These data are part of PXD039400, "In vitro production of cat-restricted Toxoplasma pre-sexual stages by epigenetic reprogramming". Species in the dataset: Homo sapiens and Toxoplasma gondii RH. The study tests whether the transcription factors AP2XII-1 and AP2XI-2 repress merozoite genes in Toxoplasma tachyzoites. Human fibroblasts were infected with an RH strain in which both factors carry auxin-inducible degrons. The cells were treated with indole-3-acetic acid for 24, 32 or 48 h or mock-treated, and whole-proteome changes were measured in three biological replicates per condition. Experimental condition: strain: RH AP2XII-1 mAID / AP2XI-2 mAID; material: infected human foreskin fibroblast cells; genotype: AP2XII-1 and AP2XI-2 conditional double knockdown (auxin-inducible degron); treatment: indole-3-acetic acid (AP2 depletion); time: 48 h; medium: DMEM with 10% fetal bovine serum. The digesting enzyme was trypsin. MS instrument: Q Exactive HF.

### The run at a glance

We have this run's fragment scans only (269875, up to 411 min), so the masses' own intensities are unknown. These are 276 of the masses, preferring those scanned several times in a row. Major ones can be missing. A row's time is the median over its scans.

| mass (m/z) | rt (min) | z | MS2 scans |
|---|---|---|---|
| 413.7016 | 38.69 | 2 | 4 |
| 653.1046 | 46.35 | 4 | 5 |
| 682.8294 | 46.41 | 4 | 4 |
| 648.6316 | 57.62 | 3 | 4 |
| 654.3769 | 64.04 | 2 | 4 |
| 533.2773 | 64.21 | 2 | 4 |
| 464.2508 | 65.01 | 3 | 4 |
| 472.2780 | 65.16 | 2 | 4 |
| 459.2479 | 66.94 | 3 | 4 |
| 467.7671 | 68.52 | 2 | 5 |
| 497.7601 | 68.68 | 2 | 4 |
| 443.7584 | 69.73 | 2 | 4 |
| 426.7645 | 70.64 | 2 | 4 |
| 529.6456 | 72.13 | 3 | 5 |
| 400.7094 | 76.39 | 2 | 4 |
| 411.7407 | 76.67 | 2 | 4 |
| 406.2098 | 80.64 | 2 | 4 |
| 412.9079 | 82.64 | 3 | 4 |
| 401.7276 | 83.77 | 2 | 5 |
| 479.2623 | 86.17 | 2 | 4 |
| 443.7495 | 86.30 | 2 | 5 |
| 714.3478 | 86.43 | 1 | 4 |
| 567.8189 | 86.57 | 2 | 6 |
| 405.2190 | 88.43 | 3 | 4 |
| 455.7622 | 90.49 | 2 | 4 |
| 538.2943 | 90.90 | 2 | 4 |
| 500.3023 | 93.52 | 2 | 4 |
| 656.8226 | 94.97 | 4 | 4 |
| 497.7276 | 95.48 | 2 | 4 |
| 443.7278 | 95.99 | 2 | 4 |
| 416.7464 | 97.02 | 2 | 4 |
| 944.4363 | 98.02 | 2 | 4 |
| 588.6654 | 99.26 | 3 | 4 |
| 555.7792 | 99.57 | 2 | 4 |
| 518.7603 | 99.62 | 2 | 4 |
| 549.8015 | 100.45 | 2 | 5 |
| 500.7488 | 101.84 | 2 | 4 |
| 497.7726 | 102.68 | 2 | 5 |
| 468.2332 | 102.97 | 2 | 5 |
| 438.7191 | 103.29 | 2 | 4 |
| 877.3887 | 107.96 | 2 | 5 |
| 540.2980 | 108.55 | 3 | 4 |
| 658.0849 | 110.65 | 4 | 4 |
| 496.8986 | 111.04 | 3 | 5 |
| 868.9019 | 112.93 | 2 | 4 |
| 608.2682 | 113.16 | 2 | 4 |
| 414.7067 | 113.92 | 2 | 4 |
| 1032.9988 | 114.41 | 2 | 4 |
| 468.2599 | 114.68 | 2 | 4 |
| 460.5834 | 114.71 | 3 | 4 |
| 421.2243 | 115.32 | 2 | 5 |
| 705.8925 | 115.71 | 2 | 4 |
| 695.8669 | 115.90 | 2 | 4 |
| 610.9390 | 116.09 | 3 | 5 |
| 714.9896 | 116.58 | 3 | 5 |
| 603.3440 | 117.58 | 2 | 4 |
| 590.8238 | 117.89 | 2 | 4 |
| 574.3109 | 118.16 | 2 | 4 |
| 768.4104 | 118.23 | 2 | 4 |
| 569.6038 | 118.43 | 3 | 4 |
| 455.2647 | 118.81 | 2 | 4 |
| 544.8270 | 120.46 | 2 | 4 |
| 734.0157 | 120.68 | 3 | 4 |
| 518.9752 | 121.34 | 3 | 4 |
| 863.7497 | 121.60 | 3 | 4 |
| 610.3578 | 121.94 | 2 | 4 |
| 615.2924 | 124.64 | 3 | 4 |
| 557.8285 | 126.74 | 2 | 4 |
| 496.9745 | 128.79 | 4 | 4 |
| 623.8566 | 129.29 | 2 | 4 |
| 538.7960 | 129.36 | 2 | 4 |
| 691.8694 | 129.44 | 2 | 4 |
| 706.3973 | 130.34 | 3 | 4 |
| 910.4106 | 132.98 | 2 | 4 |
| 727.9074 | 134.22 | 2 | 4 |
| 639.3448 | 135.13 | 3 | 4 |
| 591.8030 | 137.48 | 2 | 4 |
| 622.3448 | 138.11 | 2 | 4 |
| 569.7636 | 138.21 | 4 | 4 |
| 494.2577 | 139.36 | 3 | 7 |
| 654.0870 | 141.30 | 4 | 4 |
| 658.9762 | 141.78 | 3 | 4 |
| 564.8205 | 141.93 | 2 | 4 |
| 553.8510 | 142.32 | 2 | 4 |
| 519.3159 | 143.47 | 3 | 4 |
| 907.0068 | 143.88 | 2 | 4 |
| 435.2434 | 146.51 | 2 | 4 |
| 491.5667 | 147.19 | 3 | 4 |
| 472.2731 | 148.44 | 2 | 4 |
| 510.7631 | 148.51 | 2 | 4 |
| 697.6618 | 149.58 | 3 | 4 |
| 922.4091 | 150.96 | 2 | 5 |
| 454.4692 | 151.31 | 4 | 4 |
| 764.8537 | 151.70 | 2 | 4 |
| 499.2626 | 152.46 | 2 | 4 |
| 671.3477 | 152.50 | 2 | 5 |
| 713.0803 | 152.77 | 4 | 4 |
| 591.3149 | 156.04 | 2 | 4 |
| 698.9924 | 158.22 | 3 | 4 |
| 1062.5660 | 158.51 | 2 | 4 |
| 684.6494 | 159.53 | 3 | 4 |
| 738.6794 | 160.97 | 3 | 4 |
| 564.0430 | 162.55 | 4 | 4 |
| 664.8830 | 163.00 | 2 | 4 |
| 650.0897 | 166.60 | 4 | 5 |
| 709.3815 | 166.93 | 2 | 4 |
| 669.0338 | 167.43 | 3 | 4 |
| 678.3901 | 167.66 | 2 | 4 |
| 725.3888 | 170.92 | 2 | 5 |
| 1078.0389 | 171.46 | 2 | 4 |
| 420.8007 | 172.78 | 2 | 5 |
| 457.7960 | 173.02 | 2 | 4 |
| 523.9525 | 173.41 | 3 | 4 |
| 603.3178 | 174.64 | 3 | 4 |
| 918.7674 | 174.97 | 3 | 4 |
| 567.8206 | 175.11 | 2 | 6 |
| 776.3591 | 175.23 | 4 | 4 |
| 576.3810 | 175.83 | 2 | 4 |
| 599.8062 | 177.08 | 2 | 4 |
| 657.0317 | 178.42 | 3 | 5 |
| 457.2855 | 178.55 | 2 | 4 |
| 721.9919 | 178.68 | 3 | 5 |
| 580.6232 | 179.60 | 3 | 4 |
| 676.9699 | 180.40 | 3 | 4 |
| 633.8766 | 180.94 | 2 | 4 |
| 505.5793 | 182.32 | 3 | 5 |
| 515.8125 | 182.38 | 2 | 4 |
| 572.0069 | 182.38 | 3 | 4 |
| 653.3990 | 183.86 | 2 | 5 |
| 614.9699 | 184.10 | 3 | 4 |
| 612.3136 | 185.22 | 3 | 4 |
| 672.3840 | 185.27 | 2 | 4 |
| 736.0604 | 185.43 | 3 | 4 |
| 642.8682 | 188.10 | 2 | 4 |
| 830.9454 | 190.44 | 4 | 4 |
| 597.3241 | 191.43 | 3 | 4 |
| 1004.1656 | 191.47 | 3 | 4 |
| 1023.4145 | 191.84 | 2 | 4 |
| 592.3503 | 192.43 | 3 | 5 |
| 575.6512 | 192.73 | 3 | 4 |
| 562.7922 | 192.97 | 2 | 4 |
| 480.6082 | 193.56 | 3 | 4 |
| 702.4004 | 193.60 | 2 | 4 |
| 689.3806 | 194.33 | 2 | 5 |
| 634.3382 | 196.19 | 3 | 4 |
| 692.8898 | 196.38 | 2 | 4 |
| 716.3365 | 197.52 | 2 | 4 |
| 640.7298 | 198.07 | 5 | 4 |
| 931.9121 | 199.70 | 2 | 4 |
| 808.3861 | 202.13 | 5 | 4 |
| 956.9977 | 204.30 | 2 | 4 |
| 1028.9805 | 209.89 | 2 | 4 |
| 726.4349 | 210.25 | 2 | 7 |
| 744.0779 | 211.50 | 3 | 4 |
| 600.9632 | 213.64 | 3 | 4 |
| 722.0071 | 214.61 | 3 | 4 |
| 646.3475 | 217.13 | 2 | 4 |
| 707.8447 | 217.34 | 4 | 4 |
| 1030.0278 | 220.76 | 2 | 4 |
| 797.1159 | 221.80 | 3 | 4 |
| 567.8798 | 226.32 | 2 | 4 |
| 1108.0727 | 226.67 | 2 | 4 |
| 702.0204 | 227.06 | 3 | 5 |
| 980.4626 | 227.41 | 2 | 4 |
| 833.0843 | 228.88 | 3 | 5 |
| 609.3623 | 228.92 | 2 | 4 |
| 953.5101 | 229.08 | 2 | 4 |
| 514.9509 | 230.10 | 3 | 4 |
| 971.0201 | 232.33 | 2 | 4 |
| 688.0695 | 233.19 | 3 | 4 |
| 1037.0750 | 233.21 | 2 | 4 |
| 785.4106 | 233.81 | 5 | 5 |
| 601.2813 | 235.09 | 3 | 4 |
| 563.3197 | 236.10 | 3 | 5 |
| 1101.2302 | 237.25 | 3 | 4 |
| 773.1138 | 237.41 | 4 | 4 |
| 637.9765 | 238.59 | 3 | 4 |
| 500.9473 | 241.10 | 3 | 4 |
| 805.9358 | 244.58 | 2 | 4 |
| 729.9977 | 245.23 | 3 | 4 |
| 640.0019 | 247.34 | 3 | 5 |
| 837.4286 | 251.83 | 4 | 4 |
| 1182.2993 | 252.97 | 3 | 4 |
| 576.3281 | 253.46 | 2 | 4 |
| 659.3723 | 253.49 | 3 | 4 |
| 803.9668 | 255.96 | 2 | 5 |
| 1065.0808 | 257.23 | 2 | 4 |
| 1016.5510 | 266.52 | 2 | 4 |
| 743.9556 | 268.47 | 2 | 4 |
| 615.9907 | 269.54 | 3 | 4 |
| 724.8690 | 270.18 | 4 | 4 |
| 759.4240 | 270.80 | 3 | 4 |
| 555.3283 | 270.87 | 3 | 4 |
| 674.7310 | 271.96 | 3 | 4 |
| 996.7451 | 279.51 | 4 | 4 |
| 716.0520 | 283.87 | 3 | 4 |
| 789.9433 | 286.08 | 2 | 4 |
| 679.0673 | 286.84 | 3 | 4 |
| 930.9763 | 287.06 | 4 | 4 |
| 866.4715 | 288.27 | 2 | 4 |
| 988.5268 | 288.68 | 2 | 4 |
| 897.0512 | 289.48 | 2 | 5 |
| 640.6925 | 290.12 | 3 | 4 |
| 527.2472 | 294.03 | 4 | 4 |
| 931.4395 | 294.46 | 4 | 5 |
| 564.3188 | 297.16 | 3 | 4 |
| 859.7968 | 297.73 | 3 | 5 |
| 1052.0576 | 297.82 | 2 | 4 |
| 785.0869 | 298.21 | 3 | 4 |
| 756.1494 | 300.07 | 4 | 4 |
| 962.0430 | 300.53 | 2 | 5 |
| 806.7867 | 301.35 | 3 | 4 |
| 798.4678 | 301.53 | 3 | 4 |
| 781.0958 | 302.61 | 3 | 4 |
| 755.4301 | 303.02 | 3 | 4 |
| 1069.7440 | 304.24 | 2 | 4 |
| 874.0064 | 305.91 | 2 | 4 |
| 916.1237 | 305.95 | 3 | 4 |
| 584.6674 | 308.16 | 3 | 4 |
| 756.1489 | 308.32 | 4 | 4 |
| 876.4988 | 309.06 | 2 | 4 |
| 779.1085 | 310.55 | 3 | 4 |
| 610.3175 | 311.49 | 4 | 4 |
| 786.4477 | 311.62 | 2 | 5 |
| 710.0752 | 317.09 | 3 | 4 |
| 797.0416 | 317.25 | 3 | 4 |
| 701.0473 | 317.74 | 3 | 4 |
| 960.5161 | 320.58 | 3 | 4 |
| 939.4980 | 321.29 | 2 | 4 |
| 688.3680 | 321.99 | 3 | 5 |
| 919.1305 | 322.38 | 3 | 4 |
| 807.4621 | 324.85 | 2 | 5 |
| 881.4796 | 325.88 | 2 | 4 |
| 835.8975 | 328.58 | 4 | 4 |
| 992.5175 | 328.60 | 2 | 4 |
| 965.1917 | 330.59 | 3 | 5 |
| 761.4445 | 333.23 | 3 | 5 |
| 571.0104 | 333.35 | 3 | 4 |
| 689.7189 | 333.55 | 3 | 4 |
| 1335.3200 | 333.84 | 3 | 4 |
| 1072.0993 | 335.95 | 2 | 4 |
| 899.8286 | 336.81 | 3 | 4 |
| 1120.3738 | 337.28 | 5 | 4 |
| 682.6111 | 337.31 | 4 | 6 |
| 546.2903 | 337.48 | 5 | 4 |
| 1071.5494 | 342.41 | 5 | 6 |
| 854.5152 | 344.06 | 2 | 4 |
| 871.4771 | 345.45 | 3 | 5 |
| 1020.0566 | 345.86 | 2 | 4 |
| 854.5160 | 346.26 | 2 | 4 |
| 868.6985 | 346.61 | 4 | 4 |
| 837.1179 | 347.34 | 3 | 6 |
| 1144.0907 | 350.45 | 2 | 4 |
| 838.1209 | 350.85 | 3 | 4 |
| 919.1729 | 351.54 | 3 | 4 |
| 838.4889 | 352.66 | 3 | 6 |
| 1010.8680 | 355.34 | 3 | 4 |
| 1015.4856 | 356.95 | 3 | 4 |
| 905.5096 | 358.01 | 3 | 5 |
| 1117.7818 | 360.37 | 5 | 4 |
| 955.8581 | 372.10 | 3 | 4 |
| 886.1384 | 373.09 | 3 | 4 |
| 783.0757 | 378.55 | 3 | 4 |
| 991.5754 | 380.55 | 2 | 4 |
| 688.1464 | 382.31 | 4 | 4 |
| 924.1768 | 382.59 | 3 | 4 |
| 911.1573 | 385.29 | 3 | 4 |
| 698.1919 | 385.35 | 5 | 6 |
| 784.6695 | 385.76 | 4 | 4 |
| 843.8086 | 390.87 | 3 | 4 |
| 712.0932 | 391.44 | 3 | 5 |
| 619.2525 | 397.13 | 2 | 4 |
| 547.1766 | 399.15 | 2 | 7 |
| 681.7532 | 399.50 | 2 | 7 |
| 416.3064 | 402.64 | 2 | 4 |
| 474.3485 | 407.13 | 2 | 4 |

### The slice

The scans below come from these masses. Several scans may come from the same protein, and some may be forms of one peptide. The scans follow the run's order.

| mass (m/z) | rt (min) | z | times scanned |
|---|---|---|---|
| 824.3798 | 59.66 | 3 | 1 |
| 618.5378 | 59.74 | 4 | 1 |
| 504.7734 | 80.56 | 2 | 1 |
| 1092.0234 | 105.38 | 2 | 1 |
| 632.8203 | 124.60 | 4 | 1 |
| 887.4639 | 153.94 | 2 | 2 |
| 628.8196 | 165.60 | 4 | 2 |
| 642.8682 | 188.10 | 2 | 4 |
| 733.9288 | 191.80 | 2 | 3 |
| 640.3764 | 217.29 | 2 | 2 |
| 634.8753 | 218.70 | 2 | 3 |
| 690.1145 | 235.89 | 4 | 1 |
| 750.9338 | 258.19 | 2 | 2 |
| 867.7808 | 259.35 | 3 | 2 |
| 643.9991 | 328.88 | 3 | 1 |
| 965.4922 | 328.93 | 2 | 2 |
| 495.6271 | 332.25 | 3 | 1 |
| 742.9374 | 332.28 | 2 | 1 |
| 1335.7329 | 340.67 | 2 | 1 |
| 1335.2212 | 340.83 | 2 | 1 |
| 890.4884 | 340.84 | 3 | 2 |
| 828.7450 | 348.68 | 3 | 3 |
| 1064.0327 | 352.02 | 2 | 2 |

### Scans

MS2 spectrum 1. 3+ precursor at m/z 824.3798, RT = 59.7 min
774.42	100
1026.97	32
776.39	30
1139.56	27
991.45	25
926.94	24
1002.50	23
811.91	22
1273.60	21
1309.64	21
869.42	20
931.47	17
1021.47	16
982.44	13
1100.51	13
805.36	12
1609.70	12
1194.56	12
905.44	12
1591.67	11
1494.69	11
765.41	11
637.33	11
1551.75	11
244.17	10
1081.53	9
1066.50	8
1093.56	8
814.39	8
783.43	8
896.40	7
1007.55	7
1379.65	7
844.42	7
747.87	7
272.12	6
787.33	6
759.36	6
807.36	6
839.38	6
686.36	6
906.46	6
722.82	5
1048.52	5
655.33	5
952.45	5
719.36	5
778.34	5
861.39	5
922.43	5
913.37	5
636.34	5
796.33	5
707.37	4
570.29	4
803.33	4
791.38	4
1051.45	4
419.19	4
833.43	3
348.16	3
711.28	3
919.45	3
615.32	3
Suggested sequence: AAEFAEDDAGGGAGLHASHASSAFPK - 99%
Annotation: {"244.17": "y2", "272.12": "b3", "348.16": "internal AEF", "419.19": "b4", "570.29": "y11++", "636.34": "y6", "655.33": "y13++", "707.37": "y7", "719.36": "y15++", "747.87": "y16++", "776.39": "y17++", "805.36": "b18-H2O++", "811.91": "y18++", "844.42": "y8", "869.42": "y19++", "926.94": "y20++", "931.47": "y9", "982.44": "y21-H2O++", "991.45": "y21++", "1002.50": "y10", "1026.97": "y22++", "1100.51": "y23++", "1139.56": "y11", "1551.75": "y17", "1609.70": "b18-H2O"}

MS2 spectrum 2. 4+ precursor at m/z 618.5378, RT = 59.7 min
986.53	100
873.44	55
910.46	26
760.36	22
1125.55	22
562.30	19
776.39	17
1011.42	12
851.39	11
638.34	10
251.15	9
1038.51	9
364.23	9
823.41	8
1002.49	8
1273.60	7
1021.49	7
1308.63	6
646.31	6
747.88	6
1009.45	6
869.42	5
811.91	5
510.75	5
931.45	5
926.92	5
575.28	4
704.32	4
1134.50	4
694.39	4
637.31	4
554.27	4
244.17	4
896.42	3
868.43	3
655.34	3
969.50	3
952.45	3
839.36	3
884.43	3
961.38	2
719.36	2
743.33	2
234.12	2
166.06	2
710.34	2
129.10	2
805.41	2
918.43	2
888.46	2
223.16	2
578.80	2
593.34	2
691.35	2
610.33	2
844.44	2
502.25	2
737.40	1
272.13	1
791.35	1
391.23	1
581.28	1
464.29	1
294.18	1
Same neutral mass as scan 1, in a different charge state and at about the same time. The peaks in common include scan 1's y10, y13++, y15++, y16++, y17++, y18++, y19++ and y20++.
Suggested sequence: AAEFAEDDAGGGAGLHASHASSAFPK - 90%
Annotation: {"129.10": "y1-H2O", "244.17": "y2", "272.13": "b3", "391.23": "y3", "655.34": "y13++", "719.36": "y15++", "743.33": "b24+++", "747.88": "y16++", "776.39": "y17++", "811.91": "y18++", "844.44": "y8", "869.42": "y19++", "918.43": "y20-NH3++", "926.92": "y20++", "931.45": "y9", "1002.49": "y10"}

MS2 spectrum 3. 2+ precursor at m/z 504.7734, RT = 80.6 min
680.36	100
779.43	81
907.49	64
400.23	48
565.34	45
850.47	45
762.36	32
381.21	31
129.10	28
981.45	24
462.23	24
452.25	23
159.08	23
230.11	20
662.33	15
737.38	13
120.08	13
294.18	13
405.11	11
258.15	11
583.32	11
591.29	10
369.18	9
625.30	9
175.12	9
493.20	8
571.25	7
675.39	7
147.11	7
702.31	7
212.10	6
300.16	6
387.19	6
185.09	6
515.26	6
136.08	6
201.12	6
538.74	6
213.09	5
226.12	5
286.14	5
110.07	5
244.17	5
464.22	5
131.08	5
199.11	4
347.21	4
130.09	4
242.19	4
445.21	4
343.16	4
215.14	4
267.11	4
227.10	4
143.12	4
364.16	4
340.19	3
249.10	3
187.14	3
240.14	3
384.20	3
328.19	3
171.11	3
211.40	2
Suggested sequence: TGAVDLASFK - 99%
Annotation: {"120.08": "F immonium", "129.10": "y1-H2O", "130.09": "y1-NH3", "131.08": "a2", "143.12": "internal AV-CO", "147.11": "y1", "159.08": "b2", "171.11": "internal AV", "212.10": "b3-H2O", "230.11": "b3", "286.14": "internal AVD", "294.18": "y2", "300.16": "internal DLA", "343.16": "internal GAVD", "381.21": "y3", "452.25": "y4", "565.34": "y5", "680.36": "y6", "779.43": "y7", "850.47": "y8", "907.49": "y9"}

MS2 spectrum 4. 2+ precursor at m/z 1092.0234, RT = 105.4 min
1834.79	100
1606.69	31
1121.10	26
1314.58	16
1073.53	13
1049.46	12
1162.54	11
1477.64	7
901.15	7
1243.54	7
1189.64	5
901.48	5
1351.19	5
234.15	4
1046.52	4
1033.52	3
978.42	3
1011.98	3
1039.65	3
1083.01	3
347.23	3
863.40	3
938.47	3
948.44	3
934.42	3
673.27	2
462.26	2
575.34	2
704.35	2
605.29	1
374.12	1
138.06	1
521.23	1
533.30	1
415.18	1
Suggested sequence: AVDEEELADRDAYELDISK selected as M+2 - 99%
Annotation: {"234.15": "y2", "347.23": "y3", "374.12": "internal DEE", "415.18": "b4", "462.26": "y4", "575.34": "y5", "673.27": "b6", "938.47": "y8", "948.44": "y16++", "1243.54": "b11", "1314.58": "b12", "1477.64": "b13", "1606.69": "b14", "1834.79": "b16"}

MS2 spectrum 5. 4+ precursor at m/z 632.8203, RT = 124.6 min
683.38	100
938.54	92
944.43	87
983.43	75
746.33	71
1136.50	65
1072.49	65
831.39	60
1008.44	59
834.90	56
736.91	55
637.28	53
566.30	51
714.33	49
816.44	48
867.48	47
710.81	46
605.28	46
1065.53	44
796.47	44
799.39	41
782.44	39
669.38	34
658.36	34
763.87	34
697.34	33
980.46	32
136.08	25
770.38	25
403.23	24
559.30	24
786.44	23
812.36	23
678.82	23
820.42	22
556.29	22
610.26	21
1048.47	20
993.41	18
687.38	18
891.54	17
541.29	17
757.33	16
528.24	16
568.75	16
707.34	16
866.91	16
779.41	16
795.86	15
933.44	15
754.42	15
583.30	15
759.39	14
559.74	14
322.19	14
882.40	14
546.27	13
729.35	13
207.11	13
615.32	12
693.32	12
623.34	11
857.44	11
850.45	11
Suggested sequence: KPTAAVDLAAVAFHQGGHFM[Oxidation]SNSR - 90%
Annotation: {"546.27": "y5-CH4SO", "559.74": "y10-H2O++", "568.75": "y10++", "610.26": "y5", "637.28": "y11++", "678.82": "y12-CH4SO++", "683.38": "b7", "710.81": "y12++", "714.33": "y13-CH4SO++", "746.33": "y13++", "757.33": "y6", "763.87": "y14-CH4SO++", "795.86": "y14++", "799.39": "y15-CH4SO++", "831.39": "y15++", "834.90": "y16-CH4SO++", "866.91": "y16++", "938.54": "b10", "944.43": "y9-CH4SO", "1008.44": "y9", "1072.49": "y10-CH4SO", "1136.50": "y10"}

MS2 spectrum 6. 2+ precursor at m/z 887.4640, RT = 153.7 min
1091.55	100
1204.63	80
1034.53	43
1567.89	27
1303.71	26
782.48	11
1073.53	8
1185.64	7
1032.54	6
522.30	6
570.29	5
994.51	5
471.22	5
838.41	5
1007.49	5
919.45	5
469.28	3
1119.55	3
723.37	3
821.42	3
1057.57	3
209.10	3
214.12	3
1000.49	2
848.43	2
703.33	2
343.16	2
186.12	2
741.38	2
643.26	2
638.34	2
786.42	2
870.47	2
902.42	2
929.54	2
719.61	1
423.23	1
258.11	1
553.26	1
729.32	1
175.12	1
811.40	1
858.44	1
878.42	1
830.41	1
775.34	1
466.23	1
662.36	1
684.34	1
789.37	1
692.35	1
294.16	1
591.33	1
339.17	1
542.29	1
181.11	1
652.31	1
Suggested sequence: NVEQVLGPVNSDVFTR - 99%
Annotation: {"175.12": "y1", "186.12": "a2", "214.12": "b2", "258.11": "internal EQ", "343.16": "b3", "423.23": "y3", "471.22": "b4", "522.30": "y4", "542.29": "a5", "553.26": "b5-NH3", "570.29": "b5", "723.37": "b7-NH3", "838.41": "y7", "1032.54": "b10-H2O", "1034.53": "y9", "1091.55": "y10", "1204.63": "y11", "1303.71": "y12"}

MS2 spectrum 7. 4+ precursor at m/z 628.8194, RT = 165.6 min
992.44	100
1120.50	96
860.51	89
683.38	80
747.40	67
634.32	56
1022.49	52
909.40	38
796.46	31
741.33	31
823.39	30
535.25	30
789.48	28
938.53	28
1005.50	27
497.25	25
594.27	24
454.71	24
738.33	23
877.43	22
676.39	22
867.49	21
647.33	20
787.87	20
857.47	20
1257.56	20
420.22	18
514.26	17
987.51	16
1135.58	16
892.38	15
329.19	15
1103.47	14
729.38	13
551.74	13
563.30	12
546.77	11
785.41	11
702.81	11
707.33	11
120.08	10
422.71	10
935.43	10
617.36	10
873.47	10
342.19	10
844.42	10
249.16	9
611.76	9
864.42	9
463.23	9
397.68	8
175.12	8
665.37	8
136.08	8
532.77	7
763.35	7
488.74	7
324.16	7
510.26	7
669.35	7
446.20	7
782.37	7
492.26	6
Against scan 5, the neutral mass is about 16.00 Da lighter. Shared peaks include scan 5's b7 and b10. Shifted by that mass, divided by the ion's charge: that scan's y5 to 594.27, y6 to 741.33, y9 to 992.44, y10 to 1120.50, y12++ to 702.81.
Suggested sequence: KPTAAVDLAAVAFHQGGHFMSNSR - 99%
Annotation: {"120.08": "F immonium", "175.12": "y1", "342.19": "b7++", "446.20": "y4-NH3", "463.23": "y4", "551.74": "y10-H2O++", "594.27": "y5", "665.37": "b7-H2O", "683.38": "b7", "702.81": "y12++", "738.33": "y13++", "741.33": "y6", "787.87": "y14++", "796.46": "b8", "823.39": "y15++", "867.49": "b9", "935.43": "y8", "938.53": "b10", "992.44": "y9", "1022.49": "y19++", "1103.47": "y10-NH3", "1120.50": "y10", "1257.56": "y11"}

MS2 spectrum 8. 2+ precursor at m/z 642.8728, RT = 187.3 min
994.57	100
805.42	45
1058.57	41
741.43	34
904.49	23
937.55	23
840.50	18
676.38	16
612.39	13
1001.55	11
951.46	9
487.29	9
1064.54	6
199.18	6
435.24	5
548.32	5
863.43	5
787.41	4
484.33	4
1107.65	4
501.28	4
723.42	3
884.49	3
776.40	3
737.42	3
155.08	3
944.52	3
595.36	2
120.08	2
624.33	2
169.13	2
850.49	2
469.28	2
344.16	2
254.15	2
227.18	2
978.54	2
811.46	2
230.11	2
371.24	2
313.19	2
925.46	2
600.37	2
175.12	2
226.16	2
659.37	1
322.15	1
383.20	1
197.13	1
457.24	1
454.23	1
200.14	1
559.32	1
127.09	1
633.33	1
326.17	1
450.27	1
Suggested sequence: LLGPVEQILM[Oxidation]R - 99%
Annotation: {"175.12": "y1", "199.18": "a2", "227.18": "b2", "254.15": "internal GPV", "322.15": "y2", "326.17": "internal PVE", "371.24": "y3-CH4SO", "383.20": "internal GPVE", "435.24": "y3", "454.23": "internal PVEQ", "469.28": "y8-CH4SO++", "484.33": "y4-CH4SO", "501.28": "y8++", "548.32": "y4", "612.39": "y5-CH4SO", "676.38": "y5", "737.42": "b7", "741.43": "y6-CH4SO", "787.41": "y6-H2O", "805.42": "y6", "840.50": "y7-CH4SO", "904.49": "y7", "937.55": "y8-CH4SO", "994.57": "y9-CH4SO", "1001.55": "y8", "1058.57": "y9", "1107.65": "y10-CH4SO"}

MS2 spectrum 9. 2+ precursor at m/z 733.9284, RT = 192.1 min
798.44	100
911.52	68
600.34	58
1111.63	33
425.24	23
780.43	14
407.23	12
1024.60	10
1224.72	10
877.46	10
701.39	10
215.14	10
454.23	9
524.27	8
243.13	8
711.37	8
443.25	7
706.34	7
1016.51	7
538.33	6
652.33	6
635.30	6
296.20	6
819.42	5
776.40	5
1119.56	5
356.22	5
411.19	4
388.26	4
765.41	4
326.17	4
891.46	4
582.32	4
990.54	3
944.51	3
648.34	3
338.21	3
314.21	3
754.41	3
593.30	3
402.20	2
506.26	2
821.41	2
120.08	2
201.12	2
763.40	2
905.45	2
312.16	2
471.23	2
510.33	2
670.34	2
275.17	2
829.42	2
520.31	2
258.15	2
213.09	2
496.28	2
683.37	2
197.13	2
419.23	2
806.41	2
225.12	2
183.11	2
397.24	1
Suggested sequence: EILSILPTPDIQK - 99%
Annotation: {"183.11": "internal LS-H2O", "201.12": "internal LS", "213.09": "internal PD", "215.14": "a2", "225.12": "b2-H2O", "243.13": "b2", "258.15": "y2-NH3", "275.17": "y2", "296.20": "internal ILS-H2O", "314.21": "internal ILS", "326.17": "internal PDI", "338.21": "b3-H2O", "356.22": "b3", "388.26": "y3", "411.19": "internal PTPD", "425.24": "b4-H2O", "443.25": "b4", "454.23": "internal PDIQ", "524.27": "internal PTPDI", "538.33": "b5-H2O", "582.32": "y5-H2O", "600.34": "y5", "652.33": "internal PTPDIQ", "683.37": "y6-H2O", "701.39": "y6", "780.43": "y7-H2O", "798.44": "y7", "911.52": "y8", "1024.60": "y9", "1111.63": "y10", "1224.72": "y11"}

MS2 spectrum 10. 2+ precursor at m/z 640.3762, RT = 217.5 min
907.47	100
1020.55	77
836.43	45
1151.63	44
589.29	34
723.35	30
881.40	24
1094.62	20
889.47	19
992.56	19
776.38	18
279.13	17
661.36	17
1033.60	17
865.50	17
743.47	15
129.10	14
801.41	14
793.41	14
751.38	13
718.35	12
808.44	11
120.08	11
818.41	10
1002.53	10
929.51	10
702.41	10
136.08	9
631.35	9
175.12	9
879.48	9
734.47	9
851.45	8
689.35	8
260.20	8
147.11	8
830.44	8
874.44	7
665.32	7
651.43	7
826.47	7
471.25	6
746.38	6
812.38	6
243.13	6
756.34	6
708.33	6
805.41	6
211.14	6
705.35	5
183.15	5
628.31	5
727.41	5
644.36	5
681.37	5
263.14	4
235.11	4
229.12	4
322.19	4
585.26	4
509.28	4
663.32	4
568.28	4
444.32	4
Suggested sequence: KGGFFGELALLK - 99%
Annotation: {"120.08": "F immonium", "129.10": "y1-H2O", "147.11": "y1", "243.13": "internal EL", "260.20": "y2", "444.32": "y4", "705.35": "b7-H2O", "723.35": "b7", "743.47": "y7", "808.44": "a8", "818.41": "b8-H2O", "836.43": "b8", "879.48": "a9", "907.47": "b9", "992.56": "a10", "1002.53": "b10-H2O", "1020.55": "b10", "1094.62": "y10", "1151.63": "y11"}

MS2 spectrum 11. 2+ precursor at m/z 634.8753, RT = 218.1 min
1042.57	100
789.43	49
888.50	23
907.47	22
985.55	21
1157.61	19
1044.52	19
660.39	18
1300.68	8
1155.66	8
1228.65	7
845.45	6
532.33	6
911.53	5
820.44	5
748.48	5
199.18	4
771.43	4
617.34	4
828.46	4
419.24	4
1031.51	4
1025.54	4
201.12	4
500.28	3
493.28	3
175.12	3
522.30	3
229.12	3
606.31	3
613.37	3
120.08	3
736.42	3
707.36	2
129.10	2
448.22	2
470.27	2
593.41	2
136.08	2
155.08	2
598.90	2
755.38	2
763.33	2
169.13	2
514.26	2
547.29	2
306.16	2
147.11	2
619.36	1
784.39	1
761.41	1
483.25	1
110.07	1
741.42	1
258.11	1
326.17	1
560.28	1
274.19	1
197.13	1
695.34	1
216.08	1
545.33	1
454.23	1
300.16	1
Compared with scan 8, this peptide measures about 15.99 Da lighter. Recurring here: scan 8's y1. Shifted by that mass: scan 8's y2 to 306.16, y3 to 419.24, y4 to 532.33, y5 to 660.39, y6 to 789.43.
Suggested sequence: LLGPVEQILMR - 99%
Annotation: {"155.08": "internal GP", "169.13": "internal PV-CO", "175.12": "y1", "197.13": "internal PV", "199.18": "a2", "258.11": "internal EQ", "306.16": "y2", "326.17": "internal PVE", "419.24": "y3", "493.28": "y8++", "532.33": "y4", "660.39": "y5", "771.43": "y6-H2O", "789.43": "y6", "888.50": "y7", "985.55": "y8", "1042.57": "y9", "1155.66": "y10"}
Probably co-isolated: VEAEGLAALHSLTAC[Carbamidomethyl]LSR (3+), giving b2 229.12, b3 300.16, y7 820.44, y8 907.47, y9 1044.52, y10 1157.61, y11 1228.65

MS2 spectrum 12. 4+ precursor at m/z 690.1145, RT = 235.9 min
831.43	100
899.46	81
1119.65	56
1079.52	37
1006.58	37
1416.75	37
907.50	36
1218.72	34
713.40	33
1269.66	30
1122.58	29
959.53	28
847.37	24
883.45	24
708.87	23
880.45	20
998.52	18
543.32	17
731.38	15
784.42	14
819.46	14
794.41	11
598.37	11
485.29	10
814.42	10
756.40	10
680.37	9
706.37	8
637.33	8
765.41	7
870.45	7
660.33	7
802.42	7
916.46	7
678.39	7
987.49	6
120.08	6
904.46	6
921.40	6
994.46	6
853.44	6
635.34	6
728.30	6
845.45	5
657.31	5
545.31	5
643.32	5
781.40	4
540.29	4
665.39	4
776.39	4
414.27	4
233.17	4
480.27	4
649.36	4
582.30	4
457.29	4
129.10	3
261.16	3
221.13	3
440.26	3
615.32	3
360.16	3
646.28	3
Suggested sequence: RGATVLDADVTEIFFYKPTTQQTR - 99%
Annotation: {"120.08": "F immonium", "233.17": "internal IF-CO", "261.16": "internal IF", "480.27": "y8++", "485.29": "b5", "598.37": "b6", "615.32": "y5-H2O", "635.34": "y10++", "708.87": "y11++", "713.40": "b7", "756.40": "y12-H2O++", "765.41": "y12++", "814.42": "y7-NH3", "831.43": "y7", "880.45": "y14++", "899.46": "b9", "959.53": "y8", "987.49": "y16++", "998.52": "b10", "1122.58": "y9", "1269.66": "y10", "1416.75": "y11"}

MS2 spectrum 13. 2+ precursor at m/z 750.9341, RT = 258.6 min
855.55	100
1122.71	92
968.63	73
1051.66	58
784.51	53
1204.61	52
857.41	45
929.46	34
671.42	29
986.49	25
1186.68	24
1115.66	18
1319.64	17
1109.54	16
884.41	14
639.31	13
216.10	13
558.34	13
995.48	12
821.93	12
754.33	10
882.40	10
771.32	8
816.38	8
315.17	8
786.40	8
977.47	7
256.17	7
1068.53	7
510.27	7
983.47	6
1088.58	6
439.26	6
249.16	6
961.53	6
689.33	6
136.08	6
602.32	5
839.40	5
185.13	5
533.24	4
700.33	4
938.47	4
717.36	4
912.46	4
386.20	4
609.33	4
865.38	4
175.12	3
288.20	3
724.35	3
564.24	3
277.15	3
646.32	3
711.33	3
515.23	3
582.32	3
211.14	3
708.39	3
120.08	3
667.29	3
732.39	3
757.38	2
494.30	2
Suggested sequence: TNVAM[Oxidation]LAILNVIGR - 99%
Annotation: {"175.12": "y1", "216.10": "b2", "315.17": "b3", "386.20": "b4", "515.23": "b5-H2O", "533.24": "b5", "558.34": "y5", "646.32": "b6", "671.42": "y6", "700.33": "b7-NH3", "717.36": "b7", "784.51": "y7", "855.55": "y8", "968.63": "y9", "1051.66": "y10-CH4SO", "1115.66": "y10", "1122.71": "y11-CH4SO", "1186.68": "y11"}

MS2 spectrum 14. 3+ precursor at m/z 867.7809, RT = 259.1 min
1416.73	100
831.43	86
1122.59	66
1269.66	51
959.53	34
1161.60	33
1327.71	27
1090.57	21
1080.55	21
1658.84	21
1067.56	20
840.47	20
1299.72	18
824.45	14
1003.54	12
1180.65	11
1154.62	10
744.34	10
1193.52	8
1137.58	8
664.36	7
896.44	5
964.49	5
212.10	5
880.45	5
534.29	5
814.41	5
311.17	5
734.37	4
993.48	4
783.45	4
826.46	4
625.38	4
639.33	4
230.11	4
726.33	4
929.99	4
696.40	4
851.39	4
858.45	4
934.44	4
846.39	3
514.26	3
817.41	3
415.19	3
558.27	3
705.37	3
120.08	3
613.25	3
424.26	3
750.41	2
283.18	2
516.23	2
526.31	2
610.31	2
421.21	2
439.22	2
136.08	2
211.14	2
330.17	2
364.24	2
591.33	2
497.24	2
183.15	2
Relative to scan 12, this peptide measures about 156.11 Da lighter. Recurring here: that scan's y7, y8, y9, y10, y11 and y14++.
Suggested sequence: GATVLDADVTEIFFYKPTTQQTR - 99%
Annotation: {"120.08": "F immonium", "136.08": "Y immonium", "212.10": "b3-H2O", "230.11": "b3", "311.17": "b4-H2O", "330.17": "internal VTE", "415.19": "internal LDAD", "424.26": "b5-H2O", "831.43": "y7", "880.45": "y14++", "929.99": "y15++", "959.53": "y8", "1122.59": "y9", "1269.66": "y10", "1416.73": "y11"}

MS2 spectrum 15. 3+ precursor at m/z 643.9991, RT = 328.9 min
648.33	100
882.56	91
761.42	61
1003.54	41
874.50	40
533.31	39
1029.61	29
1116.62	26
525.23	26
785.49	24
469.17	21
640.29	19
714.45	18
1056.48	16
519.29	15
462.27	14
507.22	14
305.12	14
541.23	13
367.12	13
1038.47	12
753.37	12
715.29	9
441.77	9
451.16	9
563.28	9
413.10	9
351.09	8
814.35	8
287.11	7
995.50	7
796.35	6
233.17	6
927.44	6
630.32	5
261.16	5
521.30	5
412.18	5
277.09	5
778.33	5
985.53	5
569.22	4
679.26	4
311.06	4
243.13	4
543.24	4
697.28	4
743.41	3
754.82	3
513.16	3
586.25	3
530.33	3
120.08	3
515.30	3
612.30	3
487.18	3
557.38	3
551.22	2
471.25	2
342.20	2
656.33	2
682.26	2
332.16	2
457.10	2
Suggested sequence: SSPEGQEVLELLDALSSR - 99%
Annotation: {"243.13": "internal LE", "332.16": "y3-NH3", "342.20": "internal EVL", "412.18": "internal PEGQ", "462.27": "y4", "471.25": "internal EVLE", "533.31": "y5", "541.23": "internal PEGQE", "569.22": "b6-NH3", "586.25": "b6", "630.32": "y6-H2O", "640.29": "internal PEGQEV", "648.33": "y6", "697.28": "b7-H2O", "715.29": "b7", "743.41": "y7-H2O", "761.42": "y7", "796.35": "b8-H2O", "814.35": "b8", "874.50": "y8", "927.44": "b9", "985.53": "y9-H2O", "1003.54": "y9", "1038.47": "b10-H2O", "1056.48": "b10", "1116.62": "y10"}

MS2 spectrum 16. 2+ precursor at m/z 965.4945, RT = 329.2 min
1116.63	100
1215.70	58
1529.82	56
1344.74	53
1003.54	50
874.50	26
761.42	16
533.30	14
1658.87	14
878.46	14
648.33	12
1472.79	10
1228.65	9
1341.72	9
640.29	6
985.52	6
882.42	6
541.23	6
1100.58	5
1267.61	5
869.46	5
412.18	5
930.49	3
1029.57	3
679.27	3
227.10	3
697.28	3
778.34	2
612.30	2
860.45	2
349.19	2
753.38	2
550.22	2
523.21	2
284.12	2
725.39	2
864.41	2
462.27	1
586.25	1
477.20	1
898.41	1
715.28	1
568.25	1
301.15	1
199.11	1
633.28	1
Same neutral mass as scan 15, at another charge and at about the same time. The peaks in common include scan 15's b6, y4, y5, y6, y7, y8, y9 and y10.
Suggested sequence: SSPEGQEVLELLDALSSR - 99%
Annotation: {"199.11": "internal PE-CO", "227.10": "internal PE", "284.12": "internal PEG", "349.19": "y3", "412.18": "internal PEGQ", "462.27": "y4", "533.30": "y5", "541.23": "internal PEGQE", "586.25": "b6", "640.29": "internal PEGQEV", "648.33": "y6", "697.28": "b7-H2O", "761.42": "y7", "869.46": "y16-H2O++", "874.50": "y8", "878.46": "y16++", "1003.54": "y9", "1116.63": "y10", "1215.70": "y11", "1344.74": "y12", "1472.79": "y13", "1529.82": "y14", "1658.87": "y15"}

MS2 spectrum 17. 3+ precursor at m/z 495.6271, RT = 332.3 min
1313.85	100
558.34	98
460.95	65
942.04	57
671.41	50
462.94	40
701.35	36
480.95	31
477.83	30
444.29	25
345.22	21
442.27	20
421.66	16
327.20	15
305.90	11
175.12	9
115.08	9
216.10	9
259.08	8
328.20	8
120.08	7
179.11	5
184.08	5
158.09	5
Compared with scan 13, this peptide measures about 15.99 Da lighter. Recurring here: scan 13's b2, y1, y5 and y6. Shifted by that mass: scan 13's b7 to 701.35.
Suggested sequence: TNVAMLAILNVIGR - 99%
Annotation: {"158.09": "y1-NH3", "175.12": "y1", "216.10": "b2", "327.20": "internal LNV", "328.20": "y3-NH3", "345.22": "y3", "444.29": "y4", "558.34": "y5", "671.41": "y6", "701.35": "b7"}

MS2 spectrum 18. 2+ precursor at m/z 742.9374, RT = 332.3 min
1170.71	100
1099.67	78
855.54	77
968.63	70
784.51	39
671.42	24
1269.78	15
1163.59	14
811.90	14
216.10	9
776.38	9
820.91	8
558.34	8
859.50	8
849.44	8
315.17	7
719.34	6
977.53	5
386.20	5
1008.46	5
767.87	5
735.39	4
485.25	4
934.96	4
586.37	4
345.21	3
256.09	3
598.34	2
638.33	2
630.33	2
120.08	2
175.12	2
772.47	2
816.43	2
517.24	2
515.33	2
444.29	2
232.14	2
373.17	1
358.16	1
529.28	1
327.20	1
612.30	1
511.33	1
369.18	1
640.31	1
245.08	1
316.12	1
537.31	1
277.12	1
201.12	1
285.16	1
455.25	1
The same neutral mass as scan 17, in a different charge state and at about the same time. The peaks in common include that scan's b2, y1, y4, y5 and y6.
Suggested sequence: TNVAMLAILNVIGR - 99%
Annotation: {"175.12": "y1", "216.10": "b2", "232.14": "y2", "285.16": "internal NVA", "315.17": "b3", "327.20": "internal LNV", "369.18": "b4-NH3", "386.20": "b4", "444.29": "y4", "517.24": "b5", "558.34": "y5", "630.33": "b6", "671.42": "y6", "784.51": "y7", "855.54": "y8", "968.63": "y9", "1099.67": "y10", "1170.71": "y11", "1269.78": "y12"}

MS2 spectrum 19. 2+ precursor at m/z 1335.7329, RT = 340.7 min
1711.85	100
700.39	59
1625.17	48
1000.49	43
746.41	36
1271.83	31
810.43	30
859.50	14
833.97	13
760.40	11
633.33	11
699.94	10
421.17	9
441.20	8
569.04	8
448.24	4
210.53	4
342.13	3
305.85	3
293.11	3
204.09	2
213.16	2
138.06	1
Suggested sequence: LVYEQLLVTLQQQLGDQPDEVLK selected as M+1 - 90%
Annotation: {"213.16": "b2", "293.11": "internal YE", "421.17": "internal YEQ", "441.20": "internal PDEV", "633.33": "b5", "700.39": "y6", "746.41": "b6", "859.50": "b7", "1000.49": "y9"}

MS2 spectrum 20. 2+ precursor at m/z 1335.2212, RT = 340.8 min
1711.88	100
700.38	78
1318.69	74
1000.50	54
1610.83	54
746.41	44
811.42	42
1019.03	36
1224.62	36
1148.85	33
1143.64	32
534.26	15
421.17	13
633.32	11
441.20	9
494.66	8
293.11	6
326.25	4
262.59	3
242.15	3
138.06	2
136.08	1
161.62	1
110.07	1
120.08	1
Suggested sequence: LVYEQLLVTLQQQLGDQPDEVLK - 90%
Annotation: {"136.08": "Y immonium", "293.11": "internal YE", "421.17": "internal YEQ", "633.32": "b5", "700.38": "y6", "746.41": "b6", "811.42": "y7-NH3", "1000.50": "y9", "1224.62": "y11-NH3", "1610.83": "y14", "1711.88": "y15"}

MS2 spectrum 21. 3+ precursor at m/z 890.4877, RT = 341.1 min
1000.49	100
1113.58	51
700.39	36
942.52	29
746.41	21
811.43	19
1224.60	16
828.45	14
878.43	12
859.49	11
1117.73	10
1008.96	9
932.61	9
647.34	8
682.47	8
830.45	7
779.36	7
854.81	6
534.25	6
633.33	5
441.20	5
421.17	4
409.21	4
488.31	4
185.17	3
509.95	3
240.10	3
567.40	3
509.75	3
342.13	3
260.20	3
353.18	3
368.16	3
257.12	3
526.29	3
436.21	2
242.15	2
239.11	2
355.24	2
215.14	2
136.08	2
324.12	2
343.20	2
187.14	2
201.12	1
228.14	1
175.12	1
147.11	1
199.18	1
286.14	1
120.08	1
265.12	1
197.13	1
The same neutral mass as scan 20, at another charge and at about the same time. The peaks in common include scan 20's b5, b6, y6 and y9.
Suggested sequence: LVYEQLLVTLQQQLGDQPDEVLK - 90%
Annotation: {"136.08": "Y immonium", "147.11": "y1", "185.17": "a2", "187.14": "internal TL-CO", "197.13": "internal TL-H2O", "201.12": "internal VT", "215.14": "internal TL", "242.15": "internal QL", "257.12": "internal QQ", "260.20": "y2", "324.12": "internal PDE-H2O", "342.13": "internal PDE", "343.20": "internal TLQ", "355.24": "internal QLL", "421.17": "internal YEQ", "441.20": "internal PDEV", "488.31": "y4", "534.25": "internal YEQL", "633.33": "b5", "700.39": "y6", "746.41": "b6", "811.43": "y7-NH3", "828.45": "y7", "859.49": "b7", "1000.49": "y9", "1113.58": "y10", "1224.60": "y11-NH3"}

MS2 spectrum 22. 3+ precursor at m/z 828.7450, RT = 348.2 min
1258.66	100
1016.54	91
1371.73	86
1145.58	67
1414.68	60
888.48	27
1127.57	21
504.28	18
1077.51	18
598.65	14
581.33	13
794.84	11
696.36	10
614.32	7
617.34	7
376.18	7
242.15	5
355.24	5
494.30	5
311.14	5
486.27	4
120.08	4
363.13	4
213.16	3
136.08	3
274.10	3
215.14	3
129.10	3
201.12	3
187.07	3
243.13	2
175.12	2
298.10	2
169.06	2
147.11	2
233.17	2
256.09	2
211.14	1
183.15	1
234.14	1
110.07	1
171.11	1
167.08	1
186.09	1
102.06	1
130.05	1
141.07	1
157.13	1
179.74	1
Suggested sequence: EGETGDTFYILLEGAAEAIKNDK - 90%
Annotation: {"102.06": "a1", "120.08": "F immonium", "129.10": "y1-H2O", "136.08": "Y immonium", "147.11": "y1", "169.06": "b2-H2O", "187.07": "b2", "215.14": "internal LE-CO", "243.13": "internal LE", "256.09": "internal TGD-H2O", "274.10": "internal TGD", "298.10": "b3-H2O", "311.14": "internal FY", "376.18": "y3", "486.27": "y4-H2O", "504.28": "y4", "888.48": "y8", "1016.54": "y10", "1127.57": "y11-H2O", "1145.58": "y11", "1258.66": "y12"}

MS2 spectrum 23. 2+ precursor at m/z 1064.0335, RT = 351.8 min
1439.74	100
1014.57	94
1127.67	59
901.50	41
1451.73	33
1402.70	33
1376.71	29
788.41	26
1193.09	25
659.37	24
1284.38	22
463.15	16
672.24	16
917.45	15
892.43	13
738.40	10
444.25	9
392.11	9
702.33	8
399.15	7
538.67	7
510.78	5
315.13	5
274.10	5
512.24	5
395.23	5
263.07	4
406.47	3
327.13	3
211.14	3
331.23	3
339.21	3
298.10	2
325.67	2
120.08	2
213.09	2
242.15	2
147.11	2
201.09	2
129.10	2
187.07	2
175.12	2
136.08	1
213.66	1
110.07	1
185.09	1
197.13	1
Relative to scan 22, this peptide measures about 357.16 Da lighter. The peaks in common include that scan's b2 and y1. Moved by the same mass: scan 22's y10 to 659.37 (y7 here), y11 to 788.41 (y8 here), y12 to 901.50 (y9 here).
Suggested sequence: EGETGDTFYILLEGAAEAIK - 90%
Annotation: {"120.08": "F immonium", "129.10": "y1-H2O", "136.08": "Y immonium", "147.11": "y1", "187.07": "b2", "201.09": "internal AE", "274.10": "internal TGD", "298.10": "b3-H2O", "331.23": "y3", "399.15": "b4-H2O", "659.37": "y7", "672.24": "b7-H2O", "788.41": "y8", "901.50": "y9", "1014.57": "y10", "1127.67": "y11"}
Probably co-isolated: DM[Oxidation]EALLPLM[Oxidation]NMVIYSIDK (2+), giving b2 263.07, b3 392.11, b4 463.15, y6 738.40, y12 1439.74

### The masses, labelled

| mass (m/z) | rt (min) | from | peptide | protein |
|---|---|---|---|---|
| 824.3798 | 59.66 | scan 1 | AAEFAEDDAGGGAGLHASHASSAFPK | Putative activating signal cointegrator 1 complex subunit 3 family 1 ASCC3L1 (A0A125YK31) |
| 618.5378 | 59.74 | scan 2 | AAEFAEDDAGGGAGLHASHASSAFPK | Putative activating signal cointegrator 1 complex subunit 3 family 1 ASCC3L1 (A0A125YK31) |
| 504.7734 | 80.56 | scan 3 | TGAVDLASFK | Putative activating signal cointegrator 1 complex subunit 3 family 1 ASCC3L1 (A0A125YK31) |
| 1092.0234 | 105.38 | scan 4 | AVDEEELADRDAYELDISK selected as M+2 | Putative activating signal cointegrator 1 complex subunit 3 family 1 ASCC3L1 (A0A125YK31) |
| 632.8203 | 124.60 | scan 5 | KPTAAVDLAAVAFHQGGHFM[Oxidation]SNSR | Putative activating signal cointegrator 1 complex subunit 3 family 1 ASCC3L1 (A0A125YK31) |
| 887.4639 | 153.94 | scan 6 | NVEQVLGPVNSDVFTR | Putative activating signal cointegrator 1 complex subunit 3 family 1 ASCC3L1 (A0A125YK31) |
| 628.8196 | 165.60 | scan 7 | KPTAAVDLAAVAFHQGGHFMSNSR | Putative activating signal cointegrator 1 complex subunit 3 family 1 ASCC3L1 (A0A125YK31) |
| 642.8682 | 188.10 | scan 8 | LLGPVEQILM[Oxidation]R | cAMP-dependent protein kinase regulatory subunit (A0A0F7UTU3) |
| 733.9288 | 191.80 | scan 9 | EILSILPTPDIQK | Putative activating signal cointegrator 1 complex subunit 3 family 1 ASCC3L1 (A0A125YK31) |
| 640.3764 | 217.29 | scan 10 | KGGFFGELALLK | cAMP-dependent protein kinase regulatory subunit (A0A0F7UTU3) |
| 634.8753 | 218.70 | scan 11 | LLGPVEQILMR | cAMP-dependent protein kinase regulatory subunit (A0A0F7UTU3) |
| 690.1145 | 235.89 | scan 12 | RGATVLDADVTEIFFYKPTTQQTR | Putative activating signal cointegrator 1 complex subunit 3 family 1 ASCC3L1 (A0A125YK31) |
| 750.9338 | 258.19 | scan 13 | TNVAM[Oxidation]LAILNVIGR | Putative activating signal cointegrator 1 complex subunit 3 family 1 ASCC3L1 (A0A125YK31) |
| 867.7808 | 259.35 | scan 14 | GATVLDADVTEIFFYKPTTQQTR | Putative activating signal cointegrator 1 complex subunit 3 family 1 ASCC3L1 (A0A125YK31) |
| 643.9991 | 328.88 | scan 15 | SSPEGQEVLELLDALSSR | Putative activating signal cointegrator 1 complex subunit 3 family 1 ASCC3L1 (A0A125YK31) |
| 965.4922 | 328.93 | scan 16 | SSPEGQEVLELLDALSSR | Putative activating signal cointegrator 1 complex subunit 3 family 1 ASCC3L1 (A0A125YK31) |
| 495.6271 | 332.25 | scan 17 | TNVAMLAILNVIGR | Putative activating signal cointegrator 1 complex subunit 3 family 1 ASCC3L1 (A0A125YK31) |
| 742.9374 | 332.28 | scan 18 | TNVAMLAILNVIGR | Putative activating signal cointegrator 1 complex subunit 3 family 1 ASCC3L1 (A0A125YK31) |
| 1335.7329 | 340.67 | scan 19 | LVYEQLLVTLQQQLGDQPDEVLK selected as M+1 | Putative activating signal cointegrator 1 complex subunit 3 family 1 ASCC3L1 (A0A125YK31) |
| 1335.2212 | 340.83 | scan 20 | LVYEQLLVTLQQQLGDQPDEVLK | Putative activating signal cointegrator 1 complex subunit 3 family 1 ASCC3L1 (A0A125YK31) |
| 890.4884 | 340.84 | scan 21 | LVYEQLLVTLQQQLGDQPDEVLK | Putative activating signal cointegrator 1 complex subunit 3 family 1 ASCC3L1 (A0A125YK31) |
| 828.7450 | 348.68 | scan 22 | EGETGDTFYILLEGAAEAIKNDK | cAMP-dependent protein kinase regulatory subunit (A0A0F7UTU3) |
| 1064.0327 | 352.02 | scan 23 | EGETGDTFYILLEGAAEAIK | cAMP-dependent protein kinase regulatory subunit (A0A0F7UTU3) |

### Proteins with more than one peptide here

- Scans 1, 2, 3, 4, 5, 6, 7, 9, 12, 13, 14, 15, 16, 17, 18, 19, 20 and 21: 11 peptides of Putative activating signal cointegrator 1 complex subunit 3 family 1 ASCC3L1 (BN1205_063760, A0A125YK31, Toxoplasma gondii). These scans cover residues 86-132, 155-170, 247-265, 291-303, 354-371, 402-427, 455-478, 563-576 and 582-591 of its 2207 residues.
- Scans 8, 10, 11, 22 and 23: 4 peptides of cAMP-dependent protein kinase regulatory subunit (BN1205_089740, A0A0F7UTU3, Toxoplasma gondii). These scans cover residues 287-309, 316-327 and 354-364 of its 385 residues.